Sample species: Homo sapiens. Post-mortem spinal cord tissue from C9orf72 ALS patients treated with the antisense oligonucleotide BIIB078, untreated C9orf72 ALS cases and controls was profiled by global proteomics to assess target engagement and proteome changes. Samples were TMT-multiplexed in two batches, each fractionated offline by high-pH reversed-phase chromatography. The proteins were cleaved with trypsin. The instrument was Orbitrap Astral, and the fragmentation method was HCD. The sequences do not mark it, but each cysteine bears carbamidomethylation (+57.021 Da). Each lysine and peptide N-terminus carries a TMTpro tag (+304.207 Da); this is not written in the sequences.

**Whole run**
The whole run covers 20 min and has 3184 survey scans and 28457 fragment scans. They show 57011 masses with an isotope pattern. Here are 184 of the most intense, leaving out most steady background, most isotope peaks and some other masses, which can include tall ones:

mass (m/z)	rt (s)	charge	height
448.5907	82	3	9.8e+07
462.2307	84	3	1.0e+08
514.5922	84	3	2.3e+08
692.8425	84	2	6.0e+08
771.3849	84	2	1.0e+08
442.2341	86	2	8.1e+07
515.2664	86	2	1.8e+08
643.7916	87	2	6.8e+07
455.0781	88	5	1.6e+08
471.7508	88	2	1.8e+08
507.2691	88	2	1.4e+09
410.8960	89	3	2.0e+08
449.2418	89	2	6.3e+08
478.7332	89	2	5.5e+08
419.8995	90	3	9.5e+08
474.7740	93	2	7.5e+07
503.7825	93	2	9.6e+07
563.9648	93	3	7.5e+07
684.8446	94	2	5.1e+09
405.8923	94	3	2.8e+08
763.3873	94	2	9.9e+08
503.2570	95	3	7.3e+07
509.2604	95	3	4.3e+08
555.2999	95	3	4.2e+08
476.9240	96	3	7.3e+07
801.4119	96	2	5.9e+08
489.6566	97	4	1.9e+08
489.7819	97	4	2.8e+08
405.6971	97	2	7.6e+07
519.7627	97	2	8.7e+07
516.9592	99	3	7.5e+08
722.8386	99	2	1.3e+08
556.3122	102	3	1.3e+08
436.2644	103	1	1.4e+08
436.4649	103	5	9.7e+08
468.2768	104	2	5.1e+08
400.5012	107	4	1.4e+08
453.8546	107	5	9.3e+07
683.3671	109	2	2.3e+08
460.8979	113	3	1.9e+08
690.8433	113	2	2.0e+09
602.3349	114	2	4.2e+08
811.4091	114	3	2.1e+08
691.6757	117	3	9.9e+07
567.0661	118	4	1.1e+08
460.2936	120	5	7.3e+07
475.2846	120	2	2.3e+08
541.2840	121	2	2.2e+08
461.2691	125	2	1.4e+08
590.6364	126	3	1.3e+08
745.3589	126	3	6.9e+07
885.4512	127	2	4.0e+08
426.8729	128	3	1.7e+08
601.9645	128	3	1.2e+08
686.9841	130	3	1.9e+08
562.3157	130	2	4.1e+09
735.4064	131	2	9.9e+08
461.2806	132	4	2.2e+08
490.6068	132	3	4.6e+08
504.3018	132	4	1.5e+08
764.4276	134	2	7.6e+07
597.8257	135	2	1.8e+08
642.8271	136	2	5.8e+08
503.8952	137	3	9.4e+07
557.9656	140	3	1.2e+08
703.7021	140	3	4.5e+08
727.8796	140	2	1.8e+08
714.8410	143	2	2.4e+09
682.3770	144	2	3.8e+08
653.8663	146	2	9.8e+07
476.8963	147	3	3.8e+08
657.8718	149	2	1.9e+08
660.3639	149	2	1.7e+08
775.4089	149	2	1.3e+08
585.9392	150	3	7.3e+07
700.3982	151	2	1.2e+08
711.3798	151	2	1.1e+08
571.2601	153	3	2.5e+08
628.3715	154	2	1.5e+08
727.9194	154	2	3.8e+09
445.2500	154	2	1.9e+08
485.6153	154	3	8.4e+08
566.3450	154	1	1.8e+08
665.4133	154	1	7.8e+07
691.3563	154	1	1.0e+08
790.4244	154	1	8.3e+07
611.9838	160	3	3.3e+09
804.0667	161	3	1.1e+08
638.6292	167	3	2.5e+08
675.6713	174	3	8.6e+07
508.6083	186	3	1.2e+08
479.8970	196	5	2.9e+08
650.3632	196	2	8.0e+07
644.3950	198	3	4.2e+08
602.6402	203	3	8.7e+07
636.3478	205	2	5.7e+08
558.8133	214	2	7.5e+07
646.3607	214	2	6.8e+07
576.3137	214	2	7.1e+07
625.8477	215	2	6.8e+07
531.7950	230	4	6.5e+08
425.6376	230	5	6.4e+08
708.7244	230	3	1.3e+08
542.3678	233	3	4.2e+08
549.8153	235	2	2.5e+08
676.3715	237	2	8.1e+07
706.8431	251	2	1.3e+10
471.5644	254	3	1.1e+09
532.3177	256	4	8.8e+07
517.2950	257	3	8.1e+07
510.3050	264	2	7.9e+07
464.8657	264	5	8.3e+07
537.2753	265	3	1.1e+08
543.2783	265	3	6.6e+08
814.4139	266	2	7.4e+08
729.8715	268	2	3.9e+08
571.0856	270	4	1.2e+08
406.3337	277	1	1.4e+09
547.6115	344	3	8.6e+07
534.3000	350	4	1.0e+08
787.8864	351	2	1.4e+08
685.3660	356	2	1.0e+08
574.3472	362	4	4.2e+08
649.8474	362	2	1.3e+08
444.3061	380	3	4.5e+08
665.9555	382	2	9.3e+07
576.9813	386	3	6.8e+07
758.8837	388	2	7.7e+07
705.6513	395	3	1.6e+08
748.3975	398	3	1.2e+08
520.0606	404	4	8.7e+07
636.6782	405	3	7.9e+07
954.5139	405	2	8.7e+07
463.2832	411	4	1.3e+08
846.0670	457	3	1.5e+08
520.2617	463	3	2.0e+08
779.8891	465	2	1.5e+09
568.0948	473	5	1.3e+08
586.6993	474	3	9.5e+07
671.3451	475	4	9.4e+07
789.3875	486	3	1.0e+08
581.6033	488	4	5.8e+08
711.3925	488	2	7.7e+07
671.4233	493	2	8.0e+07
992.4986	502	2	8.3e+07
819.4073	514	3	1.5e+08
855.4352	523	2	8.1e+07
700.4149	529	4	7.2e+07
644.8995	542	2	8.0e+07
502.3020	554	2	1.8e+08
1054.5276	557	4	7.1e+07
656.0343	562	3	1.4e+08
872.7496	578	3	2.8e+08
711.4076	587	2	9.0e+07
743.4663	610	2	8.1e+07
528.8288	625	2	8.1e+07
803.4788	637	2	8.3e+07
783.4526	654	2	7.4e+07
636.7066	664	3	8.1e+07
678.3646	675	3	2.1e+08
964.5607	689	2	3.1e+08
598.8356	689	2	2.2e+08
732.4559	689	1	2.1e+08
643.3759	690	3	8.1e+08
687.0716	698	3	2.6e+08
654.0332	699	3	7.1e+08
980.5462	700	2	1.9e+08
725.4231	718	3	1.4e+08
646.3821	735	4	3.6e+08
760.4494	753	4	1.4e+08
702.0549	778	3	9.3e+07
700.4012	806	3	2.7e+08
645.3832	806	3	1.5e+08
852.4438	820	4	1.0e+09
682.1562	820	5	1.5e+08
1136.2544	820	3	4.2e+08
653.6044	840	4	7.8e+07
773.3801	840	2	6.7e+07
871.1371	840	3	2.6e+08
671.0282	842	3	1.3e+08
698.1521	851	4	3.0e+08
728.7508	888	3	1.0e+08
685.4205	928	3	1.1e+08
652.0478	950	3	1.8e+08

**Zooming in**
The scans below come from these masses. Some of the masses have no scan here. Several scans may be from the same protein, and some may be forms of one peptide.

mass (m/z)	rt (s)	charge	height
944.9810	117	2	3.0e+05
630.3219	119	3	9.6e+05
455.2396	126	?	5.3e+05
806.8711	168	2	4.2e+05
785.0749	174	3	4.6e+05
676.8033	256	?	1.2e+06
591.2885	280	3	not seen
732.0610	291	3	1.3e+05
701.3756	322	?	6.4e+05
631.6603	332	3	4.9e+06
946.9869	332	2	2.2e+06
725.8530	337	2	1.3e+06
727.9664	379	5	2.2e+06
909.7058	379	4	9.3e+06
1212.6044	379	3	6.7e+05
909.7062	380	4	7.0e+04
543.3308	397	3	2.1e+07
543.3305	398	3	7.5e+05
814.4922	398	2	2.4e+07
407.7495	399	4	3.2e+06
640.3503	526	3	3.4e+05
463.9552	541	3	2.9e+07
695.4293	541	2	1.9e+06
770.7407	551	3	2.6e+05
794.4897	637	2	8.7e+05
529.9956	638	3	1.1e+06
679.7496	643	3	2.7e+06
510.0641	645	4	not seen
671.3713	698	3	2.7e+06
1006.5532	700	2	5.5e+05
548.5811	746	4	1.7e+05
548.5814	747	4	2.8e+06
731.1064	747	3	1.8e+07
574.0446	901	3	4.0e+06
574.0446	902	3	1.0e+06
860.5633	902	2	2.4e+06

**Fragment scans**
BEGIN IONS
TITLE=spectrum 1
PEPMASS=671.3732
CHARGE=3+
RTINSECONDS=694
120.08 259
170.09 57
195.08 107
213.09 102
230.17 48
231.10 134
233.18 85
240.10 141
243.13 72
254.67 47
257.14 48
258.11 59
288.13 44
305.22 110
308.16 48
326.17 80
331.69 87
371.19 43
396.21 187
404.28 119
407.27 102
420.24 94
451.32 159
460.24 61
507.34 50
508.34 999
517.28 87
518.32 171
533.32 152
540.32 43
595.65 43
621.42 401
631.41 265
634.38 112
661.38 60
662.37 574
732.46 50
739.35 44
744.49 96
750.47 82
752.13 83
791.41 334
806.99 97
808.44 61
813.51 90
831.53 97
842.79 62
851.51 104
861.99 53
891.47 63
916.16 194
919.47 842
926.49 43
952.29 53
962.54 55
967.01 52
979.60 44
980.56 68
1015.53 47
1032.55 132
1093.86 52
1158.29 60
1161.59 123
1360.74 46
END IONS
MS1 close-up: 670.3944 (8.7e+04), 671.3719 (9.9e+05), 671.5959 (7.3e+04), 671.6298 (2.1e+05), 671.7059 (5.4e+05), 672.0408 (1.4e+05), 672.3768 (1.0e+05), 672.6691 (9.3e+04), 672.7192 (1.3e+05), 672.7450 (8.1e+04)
ID: DLEEQIETELGK (very strong)
Protein: Coiled-coil domain-containing protein 22 (CCDC22, O60826)
Ions assigned: y2+ at 508.34, b5+ at 919.47, b3+ at 662.37, y3+ at 621.42, b4+ at 791.41, y1+ at 451.32, b2+ at 533.32, int. EQ-H2O at 240.10, int. ET at 231.10, b6+ at 1032.55, b7+ at 1161.59, a3+ at 634.38, cleaved tag at 305.22, y5+ at 851.51, int. ET-H2O at 213.09, b1+ at 420.24, y4+ at 750.47, int. LE at 243.13, y6+ at 980.56, a5+ at 891.47, int. EQ at 258.11, y6-H2O+ at 962.54, y4-H2O+ at 732.46, b6-NH3+ at 1015.53, y2++ at 254.67, int. EQI at 371.19

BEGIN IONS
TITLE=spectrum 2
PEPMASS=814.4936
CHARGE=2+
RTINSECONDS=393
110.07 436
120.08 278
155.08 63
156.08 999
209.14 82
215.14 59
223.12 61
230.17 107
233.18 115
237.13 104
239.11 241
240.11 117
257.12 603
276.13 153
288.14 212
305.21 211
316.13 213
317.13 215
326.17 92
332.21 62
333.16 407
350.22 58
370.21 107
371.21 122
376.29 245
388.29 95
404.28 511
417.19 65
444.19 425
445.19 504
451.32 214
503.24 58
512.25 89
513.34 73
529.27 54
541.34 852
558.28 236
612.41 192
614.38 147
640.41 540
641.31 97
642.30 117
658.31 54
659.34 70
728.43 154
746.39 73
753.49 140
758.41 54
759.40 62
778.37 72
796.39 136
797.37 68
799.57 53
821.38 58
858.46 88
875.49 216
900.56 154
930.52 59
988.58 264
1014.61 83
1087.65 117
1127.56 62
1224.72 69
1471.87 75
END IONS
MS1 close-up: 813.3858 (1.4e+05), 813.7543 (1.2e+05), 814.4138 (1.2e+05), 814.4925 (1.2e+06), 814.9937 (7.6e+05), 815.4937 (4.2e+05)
ID: VHVIFNYK (very strong)
Protein: Calreticulin (CALR, P27797)
Ions assigned: b2+ at 541.34, b3+ at 640.41, b1+ at 404.28, imm(H) at 110.07, imm(F) at 120.08, y5+ at 988.58, a1+ at 376.29, y4+ at 875.49, y1+ at 451.32, cleaved tag at 305.21, a3+ at 612.41, b5+ at 900.56, y3+ at 728.43, y2+ at 614.38, b4+ at 753.49, y6+ at 1087.65, int. HV at 237.13, y4-NH3+ at 858.46, b6+ at 1014.61, int. HV-CO at 209.14, a2+ at 513.34, y7+ at 1224.72

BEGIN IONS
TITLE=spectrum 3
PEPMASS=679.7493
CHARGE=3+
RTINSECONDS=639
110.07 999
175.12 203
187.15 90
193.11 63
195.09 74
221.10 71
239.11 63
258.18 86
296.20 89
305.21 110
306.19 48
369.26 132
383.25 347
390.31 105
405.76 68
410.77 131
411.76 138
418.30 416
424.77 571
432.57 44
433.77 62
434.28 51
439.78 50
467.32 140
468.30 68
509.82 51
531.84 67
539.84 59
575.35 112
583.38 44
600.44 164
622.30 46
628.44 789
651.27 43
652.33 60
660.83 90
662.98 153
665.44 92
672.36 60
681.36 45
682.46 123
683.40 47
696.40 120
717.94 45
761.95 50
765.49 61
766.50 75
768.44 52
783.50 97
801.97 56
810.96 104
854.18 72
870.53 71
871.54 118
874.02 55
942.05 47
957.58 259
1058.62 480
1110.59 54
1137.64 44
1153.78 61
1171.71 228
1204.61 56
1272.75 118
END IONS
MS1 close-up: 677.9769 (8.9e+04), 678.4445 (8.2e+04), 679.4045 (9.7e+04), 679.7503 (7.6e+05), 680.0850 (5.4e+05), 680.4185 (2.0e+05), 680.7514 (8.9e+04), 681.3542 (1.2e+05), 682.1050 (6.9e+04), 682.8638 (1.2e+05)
ID: LPLHTLTSSTPVVLVR (very strong)
Protein: Transmembrane protein 11, mitochondrial (TMEM11, P17152)
Ions assigned: imm(H) at 110.07, b3+ at 628.44, b5-H2O++ at 424.77, y10+ at 1058.62, b1+ at 418.30, b4++ at 383.25, y9+ at 957.58, y11+ at 1171.71, y1+ at 175.12, a3+ at 600.44, y6+ at 682.46, y13-H2O++ at 696.40, y12+ at 1272.75, b8-H2O++ at 575.35, cleaved tag at 305.21, a1+ at 390.31, y7+ at 783.50, y6-NH3+ at 665.44, int. PVV at 296.20, y8+ at 870.53, int. HT-H2O at 221.10, b7-H2O++ at 531.84, int. HT at 239.11, b5++ at 433.77, b4+ at 765.49, y15-NH3++ at 801.97, y14++ at 761.95

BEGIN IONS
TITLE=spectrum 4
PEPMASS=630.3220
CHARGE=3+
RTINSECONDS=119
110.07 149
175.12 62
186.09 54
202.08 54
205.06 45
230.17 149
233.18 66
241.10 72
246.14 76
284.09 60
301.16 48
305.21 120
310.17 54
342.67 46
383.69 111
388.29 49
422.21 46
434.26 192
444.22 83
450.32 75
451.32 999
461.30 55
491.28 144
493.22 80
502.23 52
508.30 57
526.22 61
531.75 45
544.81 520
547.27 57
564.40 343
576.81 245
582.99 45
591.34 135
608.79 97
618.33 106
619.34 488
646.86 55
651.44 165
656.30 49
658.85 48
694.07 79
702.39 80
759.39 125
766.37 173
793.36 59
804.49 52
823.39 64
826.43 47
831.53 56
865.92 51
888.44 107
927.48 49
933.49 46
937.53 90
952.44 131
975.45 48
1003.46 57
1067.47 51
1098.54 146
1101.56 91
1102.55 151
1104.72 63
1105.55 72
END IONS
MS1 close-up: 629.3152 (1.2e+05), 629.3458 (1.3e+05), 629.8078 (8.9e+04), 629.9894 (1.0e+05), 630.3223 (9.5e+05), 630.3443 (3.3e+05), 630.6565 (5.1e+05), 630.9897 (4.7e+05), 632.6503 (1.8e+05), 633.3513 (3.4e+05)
ID: EGQM(ox)GEDGNSIK (very strong)
Protein: Neural cell adhesion molecule 1 (NCAM1, P13591)
Ions assigned: y1+ at 451.32, b3+ at 619.34, y2+ at 564.40, b1+ at 434.26, b4+ at 766.37, y3+ at 651.44, b2+ at 491.28, a3+ at 591.34, b6+ at 952.44, b5-CH4SO+ at 759.39, cleaved tag at 305.21, b6-CH4SO+ at 888.44, y6+ at 937.53, b5+ at 823.39, b7-CH4SO+ at 1003.46, int. GQ at 186.09, int. NS at 202.08, y5-H2O+ at 804.49, b7+ at 1067.47, int. M(ox)G at 205.06

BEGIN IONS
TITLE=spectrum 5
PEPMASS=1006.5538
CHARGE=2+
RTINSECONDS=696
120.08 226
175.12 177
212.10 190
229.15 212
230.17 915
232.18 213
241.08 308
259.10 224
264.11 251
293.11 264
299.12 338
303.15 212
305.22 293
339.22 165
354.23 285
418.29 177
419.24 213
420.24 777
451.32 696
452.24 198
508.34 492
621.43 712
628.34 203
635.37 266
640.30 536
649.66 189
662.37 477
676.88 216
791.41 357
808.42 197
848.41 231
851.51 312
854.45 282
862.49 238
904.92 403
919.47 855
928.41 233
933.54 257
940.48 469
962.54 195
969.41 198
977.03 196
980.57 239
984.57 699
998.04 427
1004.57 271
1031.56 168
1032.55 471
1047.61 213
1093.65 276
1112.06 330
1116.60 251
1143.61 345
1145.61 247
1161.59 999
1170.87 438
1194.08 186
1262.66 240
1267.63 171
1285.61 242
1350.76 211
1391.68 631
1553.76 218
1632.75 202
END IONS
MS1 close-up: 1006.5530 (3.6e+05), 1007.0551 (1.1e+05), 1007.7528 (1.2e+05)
The same neutral mass as scan 1, at another charge and at about the same time. The peaks in common include scan 1's b5+, b6+, b7+, y1+, y2+, y3+, y5+ and y6+.
ID: DLEEQIETELGK (very strong)
Protein: Coiled-coil domain-containing protein 22 (CCDC22, O60826)
Ions assigned: b7+ at 1161.59, b5+ at 919.47, b1+ at 420.24, y3+ at 621.43, y1+ at 451.32, b9+ at 1391.68, y2+ at 508.34, b3+ at 662.37, b6+ at 1032.55, p-NH3++ at 998.04, b4+ at 791.41, b7-H2O+ at 1143.61, y5+ at 851.51, y7+ at 1093.65, b8+ at 1262.66, y6+ at 980.57, y9+ at 1350.76, y6-H2O+ at 962.54

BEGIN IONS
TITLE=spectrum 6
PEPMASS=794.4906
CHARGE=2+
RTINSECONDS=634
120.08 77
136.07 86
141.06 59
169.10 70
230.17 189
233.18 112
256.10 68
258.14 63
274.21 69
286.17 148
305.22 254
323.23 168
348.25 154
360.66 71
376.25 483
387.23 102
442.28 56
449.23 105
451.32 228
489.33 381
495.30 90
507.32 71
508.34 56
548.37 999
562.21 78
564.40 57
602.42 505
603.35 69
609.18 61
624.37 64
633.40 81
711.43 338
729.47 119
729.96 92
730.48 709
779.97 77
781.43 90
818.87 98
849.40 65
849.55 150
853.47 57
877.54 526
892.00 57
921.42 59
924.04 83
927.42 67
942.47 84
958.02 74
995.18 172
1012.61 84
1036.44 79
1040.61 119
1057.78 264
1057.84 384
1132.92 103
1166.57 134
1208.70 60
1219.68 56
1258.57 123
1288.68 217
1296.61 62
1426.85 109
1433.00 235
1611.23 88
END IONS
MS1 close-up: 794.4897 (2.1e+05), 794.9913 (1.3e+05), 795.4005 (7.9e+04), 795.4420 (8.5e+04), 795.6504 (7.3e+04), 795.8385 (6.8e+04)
ID: AILQFYPK (very strong)
Protein: Angiotensin-converting enzyme (ACE, P12821)
Ions assigned: y2+ at 548.37, b4+ at 730.48, b5+ at 877.54, b3+ at 602.42, b1+ at 376.25, b2+ at 489.33, y3+ at 711.43, y1+ at 451.32, a1+ at 348.25, a5+ at 849.55, b6+ at 1040.61, imm(Y) at 136.07, a6+ at 1012.61, imm(F) at 120.08

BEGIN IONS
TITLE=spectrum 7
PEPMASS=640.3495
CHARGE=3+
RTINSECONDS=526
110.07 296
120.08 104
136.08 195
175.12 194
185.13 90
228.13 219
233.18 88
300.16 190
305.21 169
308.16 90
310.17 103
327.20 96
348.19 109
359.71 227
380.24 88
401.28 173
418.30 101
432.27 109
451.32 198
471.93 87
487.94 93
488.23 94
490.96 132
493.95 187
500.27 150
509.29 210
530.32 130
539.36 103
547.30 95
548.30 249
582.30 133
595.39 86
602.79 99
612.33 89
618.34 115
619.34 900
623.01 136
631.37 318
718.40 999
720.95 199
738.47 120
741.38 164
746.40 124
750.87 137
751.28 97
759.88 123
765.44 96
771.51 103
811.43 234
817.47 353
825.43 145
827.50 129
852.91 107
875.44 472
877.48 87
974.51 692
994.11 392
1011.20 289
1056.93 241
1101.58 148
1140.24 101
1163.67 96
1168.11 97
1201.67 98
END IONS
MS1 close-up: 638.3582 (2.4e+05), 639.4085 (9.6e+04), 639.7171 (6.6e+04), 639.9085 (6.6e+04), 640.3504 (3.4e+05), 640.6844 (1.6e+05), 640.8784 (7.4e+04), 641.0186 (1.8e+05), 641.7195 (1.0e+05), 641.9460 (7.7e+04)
ID: GADAVVQVEDTELIR (very strong)
Protein: Gephyrin (GPHN, Q9NQX3)
Ions assigned: b5+ at 718.40, b4+ at 619.34, y8+ at 974.51, y7+ at 875.44, b6+ at 817.47, y5+ at 631.37, b3+ at 548.30, y1+ at 175.12, y3+ at 401.28, cleaved tag at 305.21, y4+ at 530.32, y6+ at 746.40, y10+ at 1201.67, int. VVQ at 327.20

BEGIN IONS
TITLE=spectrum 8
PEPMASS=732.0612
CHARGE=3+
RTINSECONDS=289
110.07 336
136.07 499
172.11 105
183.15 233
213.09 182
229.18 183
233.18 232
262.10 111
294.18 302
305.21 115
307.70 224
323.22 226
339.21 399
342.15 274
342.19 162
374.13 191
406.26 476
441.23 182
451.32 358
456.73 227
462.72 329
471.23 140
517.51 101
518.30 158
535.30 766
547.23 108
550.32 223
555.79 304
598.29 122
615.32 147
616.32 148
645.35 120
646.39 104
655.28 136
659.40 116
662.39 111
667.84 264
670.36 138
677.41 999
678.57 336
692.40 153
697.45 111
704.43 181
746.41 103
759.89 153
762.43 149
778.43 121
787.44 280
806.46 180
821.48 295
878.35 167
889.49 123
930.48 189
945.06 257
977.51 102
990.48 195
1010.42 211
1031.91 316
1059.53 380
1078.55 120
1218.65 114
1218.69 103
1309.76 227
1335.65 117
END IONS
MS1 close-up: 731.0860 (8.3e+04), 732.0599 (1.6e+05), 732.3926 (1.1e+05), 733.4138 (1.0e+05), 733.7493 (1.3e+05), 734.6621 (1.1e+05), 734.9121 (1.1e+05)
ID: TEPNETTPLTEPEK (very strong)
Protein: Neural cell adhesion molecule 1 (NCAM1, P13591)
Ions assigned: y3+ at 677.41, b2+ at 535.30, b1+ at 406.26, y3++ at 339.21, b7-H2O+ at 1059.53, y1+ at 451.32, y7-H2O++ at 550.32, int. PLTE at 441.23, y4+ at 806.46, y5-H2O+ at 889.49, y3-H2O+ at 659.40, b4+ at 746.41, y8+ at 1218.69

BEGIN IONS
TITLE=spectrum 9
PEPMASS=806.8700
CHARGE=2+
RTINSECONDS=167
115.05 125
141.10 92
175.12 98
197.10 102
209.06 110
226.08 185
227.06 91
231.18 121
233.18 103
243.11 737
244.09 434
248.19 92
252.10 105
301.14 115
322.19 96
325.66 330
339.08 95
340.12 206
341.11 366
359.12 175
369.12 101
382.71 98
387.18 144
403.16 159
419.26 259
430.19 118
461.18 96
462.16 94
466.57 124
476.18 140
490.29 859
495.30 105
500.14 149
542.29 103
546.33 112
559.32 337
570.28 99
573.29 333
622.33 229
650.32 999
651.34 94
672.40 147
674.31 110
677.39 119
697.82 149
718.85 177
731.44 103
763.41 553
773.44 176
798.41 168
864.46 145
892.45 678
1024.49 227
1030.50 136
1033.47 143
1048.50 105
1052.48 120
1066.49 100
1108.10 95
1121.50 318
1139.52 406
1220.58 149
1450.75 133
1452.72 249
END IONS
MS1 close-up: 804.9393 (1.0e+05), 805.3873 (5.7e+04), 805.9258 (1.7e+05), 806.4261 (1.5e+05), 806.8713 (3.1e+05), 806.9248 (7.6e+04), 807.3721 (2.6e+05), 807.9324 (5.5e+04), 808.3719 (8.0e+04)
ID: NACIECSVNQN (very strong)
Protein: Ataxin-10 (ATXN10, Q9UBB4)
Ions assigned: b3+ at 650.32, b2+ at 490.29, y2-H2O+ at 243.11, b5+ at 892.45, b4+ at 763.41, y2-NH3+ at 244.09, b7+ at 1139.52, b7-H2O+ at 1121.50, b1+ at 419.26, a3+ at 622.33, a6+ at 1024.49, int. CIE at 403.16, b8-H2O+ at 1220.58, a5+ at 864.46, int. ECSV at 476.18, y1-H2O+ at 115.05, b6+ at 1052.48, int. CSVN at 461.18

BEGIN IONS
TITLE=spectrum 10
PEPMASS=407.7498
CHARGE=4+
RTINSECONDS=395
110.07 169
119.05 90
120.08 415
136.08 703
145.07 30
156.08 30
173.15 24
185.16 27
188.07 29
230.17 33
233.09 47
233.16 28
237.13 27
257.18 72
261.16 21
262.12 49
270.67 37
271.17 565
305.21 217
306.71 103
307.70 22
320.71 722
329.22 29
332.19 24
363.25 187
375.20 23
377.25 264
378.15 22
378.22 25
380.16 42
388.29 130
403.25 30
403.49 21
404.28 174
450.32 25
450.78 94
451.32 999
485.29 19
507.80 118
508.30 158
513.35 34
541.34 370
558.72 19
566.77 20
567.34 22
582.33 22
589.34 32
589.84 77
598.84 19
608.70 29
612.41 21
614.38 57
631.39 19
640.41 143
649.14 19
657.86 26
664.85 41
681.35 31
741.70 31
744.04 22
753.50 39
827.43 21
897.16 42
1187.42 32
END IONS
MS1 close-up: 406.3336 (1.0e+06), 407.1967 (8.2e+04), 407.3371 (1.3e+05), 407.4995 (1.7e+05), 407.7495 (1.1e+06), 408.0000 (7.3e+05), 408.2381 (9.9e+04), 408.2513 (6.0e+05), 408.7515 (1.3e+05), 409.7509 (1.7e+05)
Same neutral mass as scan 2, in a different charge state and at about the same time. Recurring here: that scan's b1+, b2+, b3+, b4+, y1+ and y2+.
ID: VHVIFNYK (very strong)
Protein: Calreticulin (CALR, P27797)
Ions assigned: y1+ at 451.32, b3++ at 320.71, imm(Y) at 136.08, b2++ at 271.17, imm(F) at 120.08, b2+ at 541.34, b4++ at 377.25, cleaved tag at 305.21, b1+ at 404.28, imm(H) at 110.07, b3+ at 640.41, b6++ at 507.80, b5++ at 450.78, y2+ at 614.38, int. FN at 262.12, b4+ at 753.50, a2+ at 513.35, b7++ at 589.34, p-H2O++++ at 403.25, int. IF-CO at 233.16, int. HV at 237.13, int. IFN at 375.20, y2++ at 307.70, a3+ at 612.41, p-NH3++++ at 403.49, int. IF at 261.16

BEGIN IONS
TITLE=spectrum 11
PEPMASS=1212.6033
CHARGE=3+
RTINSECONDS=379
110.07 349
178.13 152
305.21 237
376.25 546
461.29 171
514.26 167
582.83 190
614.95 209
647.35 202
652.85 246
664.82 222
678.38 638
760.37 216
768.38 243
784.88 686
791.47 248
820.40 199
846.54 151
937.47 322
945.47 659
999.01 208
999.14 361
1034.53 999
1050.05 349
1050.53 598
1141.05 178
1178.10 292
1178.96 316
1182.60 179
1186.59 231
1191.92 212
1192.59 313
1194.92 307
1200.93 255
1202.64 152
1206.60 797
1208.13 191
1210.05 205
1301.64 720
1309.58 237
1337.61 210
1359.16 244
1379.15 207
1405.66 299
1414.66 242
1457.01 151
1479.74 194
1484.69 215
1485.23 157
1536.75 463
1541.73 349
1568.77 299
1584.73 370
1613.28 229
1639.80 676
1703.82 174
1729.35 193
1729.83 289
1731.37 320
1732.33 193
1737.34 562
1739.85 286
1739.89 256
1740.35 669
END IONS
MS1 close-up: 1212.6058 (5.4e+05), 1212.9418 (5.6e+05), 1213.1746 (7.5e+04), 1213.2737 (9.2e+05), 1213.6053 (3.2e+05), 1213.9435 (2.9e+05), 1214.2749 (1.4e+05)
ID: ASTNIQDTEGNTPLHLACDEERVEEAK (very strong)
Protein: 26S proteasome non-ATPase regulatory subunit 10 (PSMD10, O75832)
Ions assigned: b7+ at 1034.53, p-H2O+++ at 1206.60, y20++ at 1301.64, y10++ at 784.88, y11+ at 1639.80, y13++ at 945.47, b4+ at 678.38, y15++ at 1050.53, b1+ at 376.25, b12+ at 1536.75, b26-NH3++ at 1584.73, imm(H) at 110.07, y10+ at 1568.77, y18-NH3++ at 1178.10, b14-NH3+ at 1729.83, b5+ at 791.47, y21++ at 1359.16, y22-NH3++ at 1414.66, cleaved tag at 305.21, y18++ at 1186.59, b24-NH3++ at 1484.69, b16++ at 999.01, b22++ at 1379.15, y8++ at 647.35, y11++ at 820.40, y23++ at 1479.74, y7++ at 582.83, int. PLHL at 461.29, int. EERV at 514.26

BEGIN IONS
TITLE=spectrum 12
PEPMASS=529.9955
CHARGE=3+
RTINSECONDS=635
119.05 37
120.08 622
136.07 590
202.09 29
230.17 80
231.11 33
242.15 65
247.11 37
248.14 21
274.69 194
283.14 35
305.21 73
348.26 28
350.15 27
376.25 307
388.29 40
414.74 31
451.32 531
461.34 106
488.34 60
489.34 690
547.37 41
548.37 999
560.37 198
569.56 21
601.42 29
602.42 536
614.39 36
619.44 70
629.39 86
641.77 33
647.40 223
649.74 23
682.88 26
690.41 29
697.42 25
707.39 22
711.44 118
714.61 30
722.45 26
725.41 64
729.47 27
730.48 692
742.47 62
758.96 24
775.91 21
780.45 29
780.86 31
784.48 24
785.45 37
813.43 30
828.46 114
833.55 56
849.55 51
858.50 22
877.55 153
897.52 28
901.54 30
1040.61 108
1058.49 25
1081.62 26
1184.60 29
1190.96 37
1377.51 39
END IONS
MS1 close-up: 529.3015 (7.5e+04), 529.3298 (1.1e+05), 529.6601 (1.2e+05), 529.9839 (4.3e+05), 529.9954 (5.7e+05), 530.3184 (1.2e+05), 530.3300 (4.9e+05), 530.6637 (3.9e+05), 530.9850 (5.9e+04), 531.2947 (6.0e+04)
The same neutral mass as scan 6, in a different charge state and at about the same time. The peaks in common include scan 6's b2+, b3+, b4+, b5+, b6+, y1+, y2+ and y3+.
ID: AILQFYPK (very strong)
Protein: Angiotensin-converting enzyme (ACE, P12821)
Ions assigned: y2+ at 548.37, b4+ at 730.48, b2+ at 489.34, imm(F) at 120.08, imm(Y) at 136.07, b3+ at 602.42, y1+ at 451.32, b1+ at 376.25, y2++ at 274.69, b5+ at 877.55, y3+ at 711.44, b6+ at 1040.61, a2+ at 461.34, cleaved tag at 305.21, int. LQ at 242.15, a5+ at 849.55, a1+ at 348.26, y4+ at 858.50

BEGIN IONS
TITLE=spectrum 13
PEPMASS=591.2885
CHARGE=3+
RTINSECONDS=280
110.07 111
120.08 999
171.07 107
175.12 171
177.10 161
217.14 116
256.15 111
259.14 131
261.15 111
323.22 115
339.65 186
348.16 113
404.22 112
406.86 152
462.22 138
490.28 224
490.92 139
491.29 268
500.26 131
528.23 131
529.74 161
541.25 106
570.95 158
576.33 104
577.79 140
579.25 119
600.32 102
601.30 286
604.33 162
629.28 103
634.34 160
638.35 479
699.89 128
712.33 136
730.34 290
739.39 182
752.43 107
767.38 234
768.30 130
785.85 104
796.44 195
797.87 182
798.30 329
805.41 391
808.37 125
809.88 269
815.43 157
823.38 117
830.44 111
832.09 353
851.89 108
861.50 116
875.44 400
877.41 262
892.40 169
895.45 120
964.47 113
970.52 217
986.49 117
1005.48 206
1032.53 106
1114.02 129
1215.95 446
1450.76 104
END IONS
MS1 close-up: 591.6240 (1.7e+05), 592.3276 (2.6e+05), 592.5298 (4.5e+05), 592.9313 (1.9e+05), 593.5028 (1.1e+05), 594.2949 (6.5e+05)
ID: GEFEAGFET(-h2o)GGQTR (very weak); alternatively GEFEAGFETGGQT(-h2o)R (very weak)
These differ only in where the modification sits.
Protein: HBS1-like protein (HBS1L, Q9Y450), if the peptide is right
Ions assigned (first sequence): imm(F) at 120.08, b3+ at 638.35, y7+ at 730.34, y6+ at 601.30, b2+ at 491.29, y8+ at 877.41, b4+ at 767.38, y10+ at 1005.48, a4+ at 739.39, y1+ at 175.12, y7-H2O+ at 712.33, y2-NH3+ at 259.14, y5-H2O+ at 500.26, b6+ at 895.45, int. FEA at 348.16, y3+ at 404.22

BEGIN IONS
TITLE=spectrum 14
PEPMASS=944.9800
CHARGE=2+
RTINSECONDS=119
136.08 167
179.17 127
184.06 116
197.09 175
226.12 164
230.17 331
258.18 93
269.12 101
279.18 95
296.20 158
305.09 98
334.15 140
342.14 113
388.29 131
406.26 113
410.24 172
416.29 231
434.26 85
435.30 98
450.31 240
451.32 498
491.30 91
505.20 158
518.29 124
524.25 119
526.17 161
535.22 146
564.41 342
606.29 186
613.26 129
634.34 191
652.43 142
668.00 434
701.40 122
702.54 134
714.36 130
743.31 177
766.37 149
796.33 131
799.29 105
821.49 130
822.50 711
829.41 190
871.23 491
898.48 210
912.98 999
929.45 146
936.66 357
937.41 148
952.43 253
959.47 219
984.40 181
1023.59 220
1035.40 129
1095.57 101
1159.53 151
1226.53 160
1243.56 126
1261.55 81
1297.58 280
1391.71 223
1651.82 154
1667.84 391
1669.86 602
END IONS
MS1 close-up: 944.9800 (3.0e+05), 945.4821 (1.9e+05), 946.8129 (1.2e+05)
The same neutral mass as scan 4, at another charge and at about the same time. Recurring here: that scan's b1+, b4+, b6+ and y1+.
ID: EGQM(ox)GEDGNSIK (very strong)
Protein: Neural cell adhesion molecule 1 (NCAM1, P13591)
Ions assigned: p-CH4SO++ at 912.98, y5+ at 822.50, y1+ at 451.32, b6+ at 952.43, y11-CH4SO+ at 1391.71, b4+ at 766.37, a1+ at 406.26, b1+ at 434.26, b10-CH4SO+ at 1261.55

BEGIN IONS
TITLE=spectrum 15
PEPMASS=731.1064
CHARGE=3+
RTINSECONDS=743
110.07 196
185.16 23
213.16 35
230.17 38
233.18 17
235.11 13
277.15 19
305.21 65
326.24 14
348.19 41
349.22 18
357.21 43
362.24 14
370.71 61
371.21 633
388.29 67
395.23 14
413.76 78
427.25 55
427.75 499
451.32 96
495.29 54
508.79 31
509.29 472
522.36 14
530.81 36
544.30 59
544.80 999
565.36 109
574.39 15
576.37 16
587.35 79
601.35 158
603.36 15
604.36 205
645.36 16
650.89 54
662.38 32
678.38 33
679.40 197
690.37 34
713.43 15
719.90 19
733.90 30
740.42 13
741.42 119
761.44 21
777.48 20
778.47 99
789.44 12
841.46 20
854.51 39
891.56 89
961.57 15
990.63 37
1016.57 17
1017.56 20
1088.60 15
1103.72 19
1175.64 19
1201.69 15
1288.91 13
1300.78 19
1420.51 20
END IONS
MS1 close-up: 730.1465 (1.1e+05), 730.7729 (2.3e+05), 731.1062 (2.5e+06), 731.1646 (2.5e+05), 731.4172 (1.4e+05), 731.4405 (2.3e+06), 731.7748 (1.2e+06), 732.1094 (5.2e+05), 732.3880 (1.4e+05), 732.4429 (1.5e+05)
ID: GLQHLYALVLVNNK picked at isotope +1 (strong)
Ions assigned: b6++ M+1 at 509.29, y3+ at 679.40, imm(H) at 110.07, y2+ at 565.36, y4+ at 778.47, y1+ at 451.32, y5+ at 891.56, cleaved tag at 305.21, y6+ at 990.63, y3-NH3+ at 662.38, b6++ at 508.79, y4-NH3+ at 761.44, y7+ at 1103.72, b6+ at 1016.57, b1+ at 362.24

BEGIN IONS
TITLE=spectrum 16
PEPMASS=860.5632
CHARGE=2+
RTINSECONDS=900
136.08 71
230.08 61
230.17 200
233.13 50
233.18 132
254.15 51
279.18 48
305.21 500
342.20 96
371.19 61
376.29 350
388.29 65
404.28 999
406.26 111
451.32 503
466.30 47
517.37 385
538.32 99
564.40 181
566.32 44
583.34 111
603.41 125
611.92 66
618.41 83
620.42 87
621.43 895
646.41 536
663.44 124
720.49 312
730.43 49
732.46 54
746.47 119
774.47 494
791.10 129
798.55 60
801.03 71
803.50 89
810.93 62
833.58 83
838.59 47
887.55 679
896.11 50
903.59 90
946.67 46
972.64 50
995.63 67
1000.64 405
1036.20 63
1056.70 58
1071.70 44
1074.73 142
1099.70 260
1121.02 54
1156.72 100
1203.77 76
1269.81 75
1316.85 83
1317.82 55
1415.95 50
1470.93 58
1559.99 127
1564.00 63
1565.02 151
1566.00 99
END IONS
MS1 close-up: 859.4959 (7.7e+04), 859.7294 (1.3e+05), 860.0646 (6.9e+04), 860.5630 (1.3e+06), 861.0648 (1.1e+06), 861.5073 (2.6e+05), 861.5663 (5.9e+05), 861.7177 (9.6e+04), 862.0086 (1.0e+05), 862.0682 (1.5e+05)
ID: VIEQLLVGLK (very strong)
Protein: Tubulin-specific chaperone D (TBCD, Q9BTW9)
Ions assigned: b1+ at 404.28, y3+ at 621.43, b5+ at 887.55, b3+ at 646.41, y1+ at 451.32, cleaved tag at 305.21, b4+ at 774.47, b6+ at 1000.64, b2+ at 517.37, a1+ at 376.29, y4+ at 720.49, b7+ at 1099.70, y2+ at 564.40, y7+ at 1074.73, a4+ at 746.47, b8+ at 1156.72, a3+ at 618.41, y5+ at 833.58, y9+ at 1316.85, y8+ at 1203.77, b9+ at 1269.81, int. IEQ at 371.19, a6+ at 972.64, y6+ at 946.67, a7+ at 1071.70

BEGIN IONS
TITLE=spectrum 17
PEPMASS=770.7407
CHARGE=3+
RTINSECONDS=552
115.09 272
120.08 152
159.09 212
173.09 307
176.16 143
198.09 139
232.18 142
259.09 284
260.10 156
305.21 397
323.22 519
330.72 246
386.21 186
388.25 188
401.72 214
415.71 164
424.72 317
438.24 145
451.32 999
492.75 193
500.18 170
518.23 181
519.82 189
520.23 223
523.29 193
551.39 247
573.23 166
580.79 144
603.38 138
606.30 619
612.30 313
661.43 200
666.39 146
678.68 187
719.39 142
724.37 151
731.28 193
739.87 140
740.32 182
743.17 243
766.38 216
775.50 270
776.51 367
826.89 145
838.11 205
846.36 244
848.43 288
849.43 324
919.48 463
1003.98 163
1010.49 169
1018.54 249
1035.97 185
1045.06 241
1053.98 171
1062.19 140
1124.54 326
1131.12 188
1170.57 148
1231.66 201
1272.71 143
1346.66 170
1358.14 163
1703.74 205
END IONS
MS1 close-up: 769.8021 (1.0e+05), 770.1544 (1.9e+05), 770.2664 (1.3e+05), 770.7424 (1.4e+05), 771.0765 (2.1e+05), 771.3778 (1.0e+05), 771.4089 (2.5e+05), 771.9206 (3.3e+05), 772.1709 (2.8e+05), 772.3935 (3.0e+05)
ID: GEN(deam)LEAVVCEEPQVK (strong)
Protein: CD99 antigen-like protein 2 (CD99L2, Q8TCZ2)
Ions assigned: y1+ at 451.32, b3+ at 606.30, cleaved tag at 305.21, b5+ at 848.43, y4+ at 775.50, b7+ at 1018.54, y4++ at 388.25, b4+ at 719.39

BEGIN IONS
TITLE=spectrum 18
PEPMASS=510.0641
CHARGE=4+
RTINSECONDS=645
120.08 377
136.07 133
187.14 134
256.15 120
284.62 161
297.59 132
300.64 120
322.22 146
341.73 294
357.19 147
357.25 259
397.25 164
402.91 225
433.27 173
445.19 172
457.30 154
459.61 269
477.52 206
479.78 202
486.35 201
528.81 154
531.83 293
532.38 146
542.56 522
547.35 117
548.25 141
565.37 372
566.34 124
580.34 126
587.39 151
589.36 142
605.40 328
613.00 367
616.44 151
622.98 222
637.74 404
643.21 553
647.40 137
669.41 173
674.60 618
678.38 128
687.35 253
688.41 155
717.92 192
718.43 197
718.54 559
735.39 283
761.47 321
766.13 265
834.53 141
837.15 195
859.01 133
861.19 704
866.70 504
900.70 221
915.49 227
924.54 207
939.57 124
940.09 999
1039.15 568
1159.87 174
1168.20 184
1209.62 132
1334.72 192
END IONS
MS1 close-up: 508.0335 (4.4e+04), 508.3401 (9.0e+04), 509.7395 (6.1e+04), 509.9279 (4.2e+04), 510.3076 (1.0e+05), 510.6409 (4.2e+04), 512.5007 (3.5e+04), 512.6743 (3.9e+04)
ID: LPLHTLTSSTPVVLVR (weak)
Protein: Transmembrane protein 11, mitochondrial (TMEM11, P17152), if the peptide is right
Ions assigned: y6++ at 341.73, b7-H2O++ at 531.83, y4+ at 486.35, b11-H2O++ at 717.92, y9-H2O+ at 939.57

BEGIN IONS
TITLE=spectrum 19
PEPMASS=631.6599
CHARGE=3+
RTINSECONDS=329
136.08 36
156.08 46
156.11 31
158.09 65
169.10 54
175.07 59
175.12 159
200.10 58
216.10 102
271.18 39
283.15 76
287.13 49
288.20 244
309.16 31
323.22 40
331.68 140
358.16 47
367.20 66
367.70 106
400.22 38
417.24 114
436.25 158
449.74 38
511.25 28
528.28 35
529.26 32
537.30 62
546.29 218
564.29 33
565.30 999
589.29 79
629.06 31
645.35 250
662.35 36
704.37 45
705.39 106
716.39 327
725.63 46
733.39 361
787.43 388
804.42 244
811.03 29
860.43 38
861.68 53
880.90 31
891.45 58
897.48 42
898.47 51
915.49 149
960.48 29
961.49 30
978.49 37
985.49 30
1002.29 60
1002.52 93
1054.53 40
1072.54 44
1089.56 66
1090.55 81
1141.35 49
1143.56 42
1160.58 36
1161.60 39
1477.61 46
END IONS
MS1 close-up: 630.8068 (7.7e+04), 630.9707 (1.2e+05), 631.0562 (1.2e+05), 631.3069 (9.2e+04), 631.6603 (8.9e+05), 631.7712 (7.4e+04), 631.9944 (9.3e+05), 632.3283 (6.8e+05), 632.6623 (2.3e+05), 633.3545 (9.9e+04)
ID: MEPAASSQAAVEELR (very strong)
Protein: SH3 domain-containing kinase-binding protein 1 (SH3KBP1, Q96B97)
Ions assigned: b2+ at 565.30, y7+ at 787.43, b4+ at 733.39, y6+ at 716.39, y5+ at 645.35, y2+ at 288.20, b5+ at 804.42, y4+ at 546.29, y1+ at 175.12, b1+ at 436.25, y8+ at 915.49, y3+ at 417.24, a4+ at 705.39, int. SQ at 216.10, y9+ at 1002.52, y10+ M+1 at 1090.55, y10+ at 1089.56, y1-NH3+ at 158.09, a2+ at 537.30, int. SS at 175.07, b6+ at 891.45, int. QA at 200.10, int. PA at 169.10, int. SQA at 287.13, int. VEE at 358.16, y8-H2O+ at 897.48, y11-NH3+ at 1143.56, y2-NH3+ at 271.18, y3-NH3+ at 400.22, b7+ at 978.49, b3+ at 662.35, y11+ at 1160.58, y4-H2O+ at 528.28, y4-NH3+ at 529.26, b7-H2O+ M+1 at 961.49, y9-NH3+ at 985.49, b7-H2O+ at 960.48

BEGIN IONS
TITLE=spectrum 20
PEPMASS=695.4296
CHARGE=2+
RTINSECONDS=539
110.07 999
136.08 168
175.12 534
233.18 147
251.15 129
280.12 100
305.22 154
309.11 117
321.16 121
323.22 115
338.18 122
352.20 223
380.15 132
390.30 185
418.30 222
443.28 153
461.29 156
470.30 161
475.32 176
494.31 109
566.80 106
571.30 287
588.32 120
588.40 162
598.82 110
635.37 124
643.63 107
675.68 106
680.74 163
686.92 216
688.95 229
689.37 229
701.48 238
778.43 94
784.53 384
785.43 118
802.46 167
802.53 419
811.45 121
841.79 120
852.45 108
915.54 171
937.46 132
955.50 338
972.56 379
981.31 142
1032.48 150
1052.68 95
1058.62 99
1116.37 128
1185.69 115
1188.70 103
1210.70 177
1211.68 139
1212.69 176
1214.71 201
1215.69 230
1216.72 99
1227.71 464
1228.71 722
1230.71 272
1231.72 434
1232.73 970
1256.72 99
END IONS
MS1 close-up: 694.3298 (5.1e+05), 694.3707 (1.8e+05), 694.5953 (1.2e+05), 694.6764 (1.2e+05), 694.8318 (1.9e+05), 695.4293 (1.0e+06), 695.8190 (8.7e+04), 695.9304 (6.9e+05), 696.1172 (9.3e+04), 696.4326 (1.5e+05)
ID: LGILTHLYR (very strong)
Protein: N-acetyl-D-glucosamine kinase (NAGK, Q9UJ70)
Ions assigned: imm(H) at 110.07, y1+ at 175.12, b5+ at 802.53, b5-H2O+ at 784.53, y8+ at 972.56, y4-NH3+ at 571.30, b4+ at 701.48, y5+ at 689.37, int. LTH at 352.20, b1+ at 418.30, p-NH3++ at 686.92, a1+ at 390.30, b2+ at 475.32, y7+ at 915.54, imm(Y) at 136.08, y6+ at 802.46, b3+ at 588.40, b6++ at 470.30, b6-H2O++ at 461.29, int. HL at 251.15, y2+ at 338.18, y2-NH3+ at 321.16, y4+ at 588.32, y6-NH3+ at 785.43, b7+ at 1052.68

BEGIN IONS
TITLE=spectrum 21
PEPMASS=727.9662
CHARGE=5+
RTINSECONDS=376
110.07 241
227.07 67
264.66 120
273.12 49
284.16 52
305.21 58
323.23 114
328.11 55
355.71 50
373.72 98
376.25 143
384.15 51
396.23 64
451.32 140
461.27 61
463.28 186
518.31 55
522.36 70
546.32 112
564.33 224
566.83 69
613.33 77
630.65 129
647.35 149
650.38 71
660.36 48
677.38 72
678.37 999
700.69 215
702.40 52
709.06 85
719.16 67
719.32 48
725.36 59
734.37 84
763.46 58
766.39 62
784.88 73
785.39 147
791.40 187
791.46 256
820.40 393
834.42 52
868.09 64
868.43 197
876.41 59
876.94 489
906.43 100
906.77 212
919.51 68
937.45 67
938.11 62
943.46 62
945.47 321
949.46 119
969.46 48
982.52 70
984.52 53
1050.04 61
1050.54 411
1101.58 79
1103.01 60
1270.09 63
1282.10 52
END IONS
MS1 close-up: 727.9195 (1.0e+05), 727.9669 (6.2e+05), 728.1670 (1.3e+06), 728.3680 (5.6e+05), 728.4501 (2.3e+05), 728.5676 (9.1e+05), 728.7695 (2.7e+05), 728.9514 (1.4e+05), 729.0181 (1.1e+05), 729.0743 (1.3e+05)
The same neutral mass as scan 11, at another charge and at about the same time. The peaks in common include scan 11's b1+, b4+, b5+, y8++, y10++, y11++, y13++ and y15++.
ID: ASTNIQDTEGNTPLHLACDEERVEEAK (very strong)
Protein: 26S proteasome non-ATPase regulatory subunit 10 (PSMD10, O75832)
Ions assigned: b4+ at 678.37, y12++ at 876.94, y15++ at 1050.54, y11++ at 820.40, y13++ at 945.47, b5+ at 791.46, imm(H) at 110.07, b3+ at 564.33, y15+++ at 700.69, y21+++ M+1 at 906.77, y12-NH3++ at 868.43, y18+++ at 791.40, b2+ at 463.28, y8++ at 647.35, b1+ at 376.25, y1+ at 451.32, y13+++ at 630.65, b3-H2O+ at 546.32, y21+++ at 906.43, y16+++ at 734.37, y10++ at 784.88, y2+ at 522.36, b6+ at 919.51, y20+++ at 868.09, a5+ at 763.46, cleaved tag at 305.21, y6++ at 518.31, int. GNT at 273.12, b4-H2O+ at 660.36

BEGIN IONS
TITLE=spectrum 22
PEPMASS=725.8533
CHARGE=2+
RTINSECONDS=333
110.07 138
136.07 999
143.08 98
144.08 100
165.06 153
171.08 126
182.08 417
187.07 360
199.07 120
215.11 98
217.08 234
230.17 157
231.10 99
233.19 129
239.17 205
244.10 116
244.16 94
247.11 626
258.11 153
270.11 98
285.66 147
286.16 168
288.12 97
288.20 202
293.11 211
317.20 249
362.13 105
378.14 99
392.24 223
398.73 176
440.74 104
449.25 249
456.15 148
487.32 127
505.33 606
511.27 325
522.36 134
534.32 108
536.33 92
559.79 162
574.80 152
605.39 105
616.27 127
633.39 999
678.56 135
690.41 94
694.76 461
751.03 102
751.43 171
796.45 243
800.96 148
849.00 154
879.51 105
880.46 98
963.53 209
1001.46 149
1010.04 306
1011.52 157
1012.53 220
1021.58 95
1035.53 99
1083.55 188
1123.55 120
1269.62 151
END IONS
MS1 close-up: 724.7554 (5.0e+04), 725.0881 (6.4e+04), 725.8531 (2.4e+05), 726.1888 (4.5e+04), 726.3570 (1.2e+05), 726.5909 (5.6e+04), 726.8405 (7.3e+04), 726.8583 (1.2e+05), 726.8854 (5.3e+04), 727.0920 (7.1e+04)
ID: SIQYTDAGEY (very strong)
Protein: Neural cell adhesion molecule 1 (NCAM1, P13591)
Ions assigned: imm(Y) at 136.07, b3+ at 633.39, b2+ at 505.33, y1+ at 182.08, b4+ at 796.45, b1+ at 392.24, b6+ at 1012.53, y2-H2O+ at 293.11, b7+ at 1083.55, int. AGE at 258.11, b9+ at 1269.62, b2-H2O+ at 487.32, b8-NH3+ at 1123.55, a3+ at 605.39, b5-NH3+ at 880.46

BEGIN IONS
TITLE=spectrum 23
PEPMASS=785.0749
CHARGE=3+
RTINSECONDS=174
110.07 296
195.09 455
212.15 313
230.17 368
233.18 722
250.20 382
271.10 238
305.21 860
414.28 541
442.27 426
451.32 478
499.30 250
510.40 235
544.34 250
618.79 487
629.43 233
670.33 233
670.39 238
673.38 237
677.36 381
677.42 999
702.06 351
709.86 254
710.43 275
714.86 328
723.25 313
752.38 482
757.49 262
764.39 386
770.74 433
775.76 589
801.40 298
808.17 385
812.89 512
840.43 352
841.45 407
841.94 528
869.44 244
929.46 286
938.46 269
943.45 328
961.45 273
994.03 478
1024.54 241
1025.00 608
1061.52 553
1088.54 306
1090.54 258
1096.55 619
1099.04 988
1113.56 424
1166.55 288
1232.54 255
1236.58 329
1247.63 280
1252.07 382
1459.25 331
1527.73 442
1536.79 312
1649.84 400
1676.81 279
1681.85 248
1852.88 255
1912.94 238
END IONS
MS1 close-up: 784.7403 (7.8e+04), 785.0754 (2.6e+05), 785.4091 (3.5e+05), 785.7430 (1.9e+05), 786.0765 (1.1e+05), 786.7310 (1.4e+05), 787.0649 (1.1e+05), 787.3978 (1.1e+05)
ID: unknown

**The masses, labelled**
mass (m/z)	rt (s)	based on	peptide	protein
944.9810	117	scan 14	EGQM(ox)GEDGNSIK	NCAM1
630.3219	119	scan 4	EGQM(ox)GEDGNSIK	NCAM1
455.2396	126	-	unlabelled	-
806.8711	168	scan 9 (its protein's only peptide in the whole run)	NACIECSVNQN	ATXN10 (rests on one peptide)
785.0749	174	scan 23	unlabelled	-
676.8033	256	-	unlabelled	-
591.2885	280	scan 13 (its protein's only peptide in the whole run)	GEFEAGFET(-h2o)GGQTR (only a guess)	HBS1L, if the peptide is right (rests on one peptide)
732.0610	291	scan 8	TEPNETTPLTEPEK	NCAM1
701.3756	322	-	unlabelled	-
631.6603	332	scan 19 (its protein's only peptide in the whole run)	MEPAASSQAAVEELR	SH3KBP1 (rests on one peptide)
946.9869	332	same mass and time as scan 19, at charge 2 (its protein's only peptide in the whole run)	MEPAASSQAAVEELR	SH3KBP1 (rests on one peptide)
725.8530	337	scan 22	SIQYTDAGEY	NCAM1
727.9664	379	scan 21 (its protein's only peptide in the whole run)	ASTNIQDTEGNTPLHLACDEERVEEAK	PSMD10 (rests on one peptide)
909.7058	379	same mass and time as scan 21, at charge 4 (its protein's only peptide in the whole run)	ASTNIQDTEGNTPLHLACDEERVEEAK	PSMD10 (rests on one peptide)
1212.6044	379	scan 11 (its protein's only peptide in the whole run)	ASTNIQDTEGNTPLHLACDEERVEEAK	PSMD10 (rests on one peptide)
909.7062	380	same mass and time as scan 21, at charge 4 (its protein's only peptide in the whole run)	ASTNIQDTEGNTPLHLACDEERVEEAK	PSMD10 (rests on one peptide)
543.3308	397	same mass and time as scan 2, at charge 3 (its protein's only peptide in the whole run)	VHVIFNYK	CALR (rests on one peptide)
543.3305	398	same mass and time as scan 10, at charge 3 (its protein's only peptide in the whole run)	VHVIFNYK	CALR (rests on one peptide)
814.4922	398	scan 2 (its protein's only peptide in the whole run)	VHVIFNYK	CALR (rests on one peptide)
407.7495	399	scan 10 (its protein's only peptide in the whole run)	VHVIFNYK	CALR (rests on one peptide)
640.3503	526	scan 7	GADAVVQVEDTELIR	GPHN
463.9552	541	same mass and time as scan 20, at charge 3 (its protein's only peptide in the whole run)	LGILTHLYR	NAGK (rests on one peptide)
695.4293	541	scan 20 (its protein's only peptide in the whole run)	LGILTHLYR	NAGK (rests on one peptide)
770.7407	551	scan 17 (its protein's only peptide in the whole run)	GEN(deam)LEAVVCEEPQVK	CD99L2 (rests on one peptide)
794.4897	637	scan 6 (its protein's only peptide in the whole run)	AILQFYPK	ACE (rests on one peptide)
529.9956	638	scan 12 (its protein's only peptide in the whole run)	AILQFYPK	ACE (rests on one peptide)
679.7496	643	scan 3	LPLHTLTSSTPVVLVR	TMEM11
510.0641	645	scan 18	LPLHTLTSSTPVVLVR (uncertain)	TMEM11, if the peptide is right
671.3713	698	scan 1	DLEEQIETELGK	CCDC22
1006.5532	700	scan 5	DLEEQIETELGK	CCDC22
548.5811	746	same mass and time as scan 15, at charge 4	GLQHLYALVLVNNK picked at isotope +1	-
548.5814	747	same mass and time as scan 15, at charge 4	GLQHLYALVLVNNK picked at isotope +1	-
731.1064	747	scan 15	GLQHLYALVLVNNK picked at isotope +1	-
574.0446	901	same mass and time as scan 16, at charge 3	VIEQLLVGLK	TBCD
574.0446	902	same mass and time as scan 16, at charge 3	VIEQLLVGLK	TBCD
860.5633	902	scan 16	VIEQLLVGLK	TBCD

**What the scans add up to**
- Scans 4, 8, 14 and 22: 3 peptides of Neural cell adhesion molecule 1 (NCAM1, P13591). These scans cover residues 384-393, 618-629 and 807-820 of its 858 residues.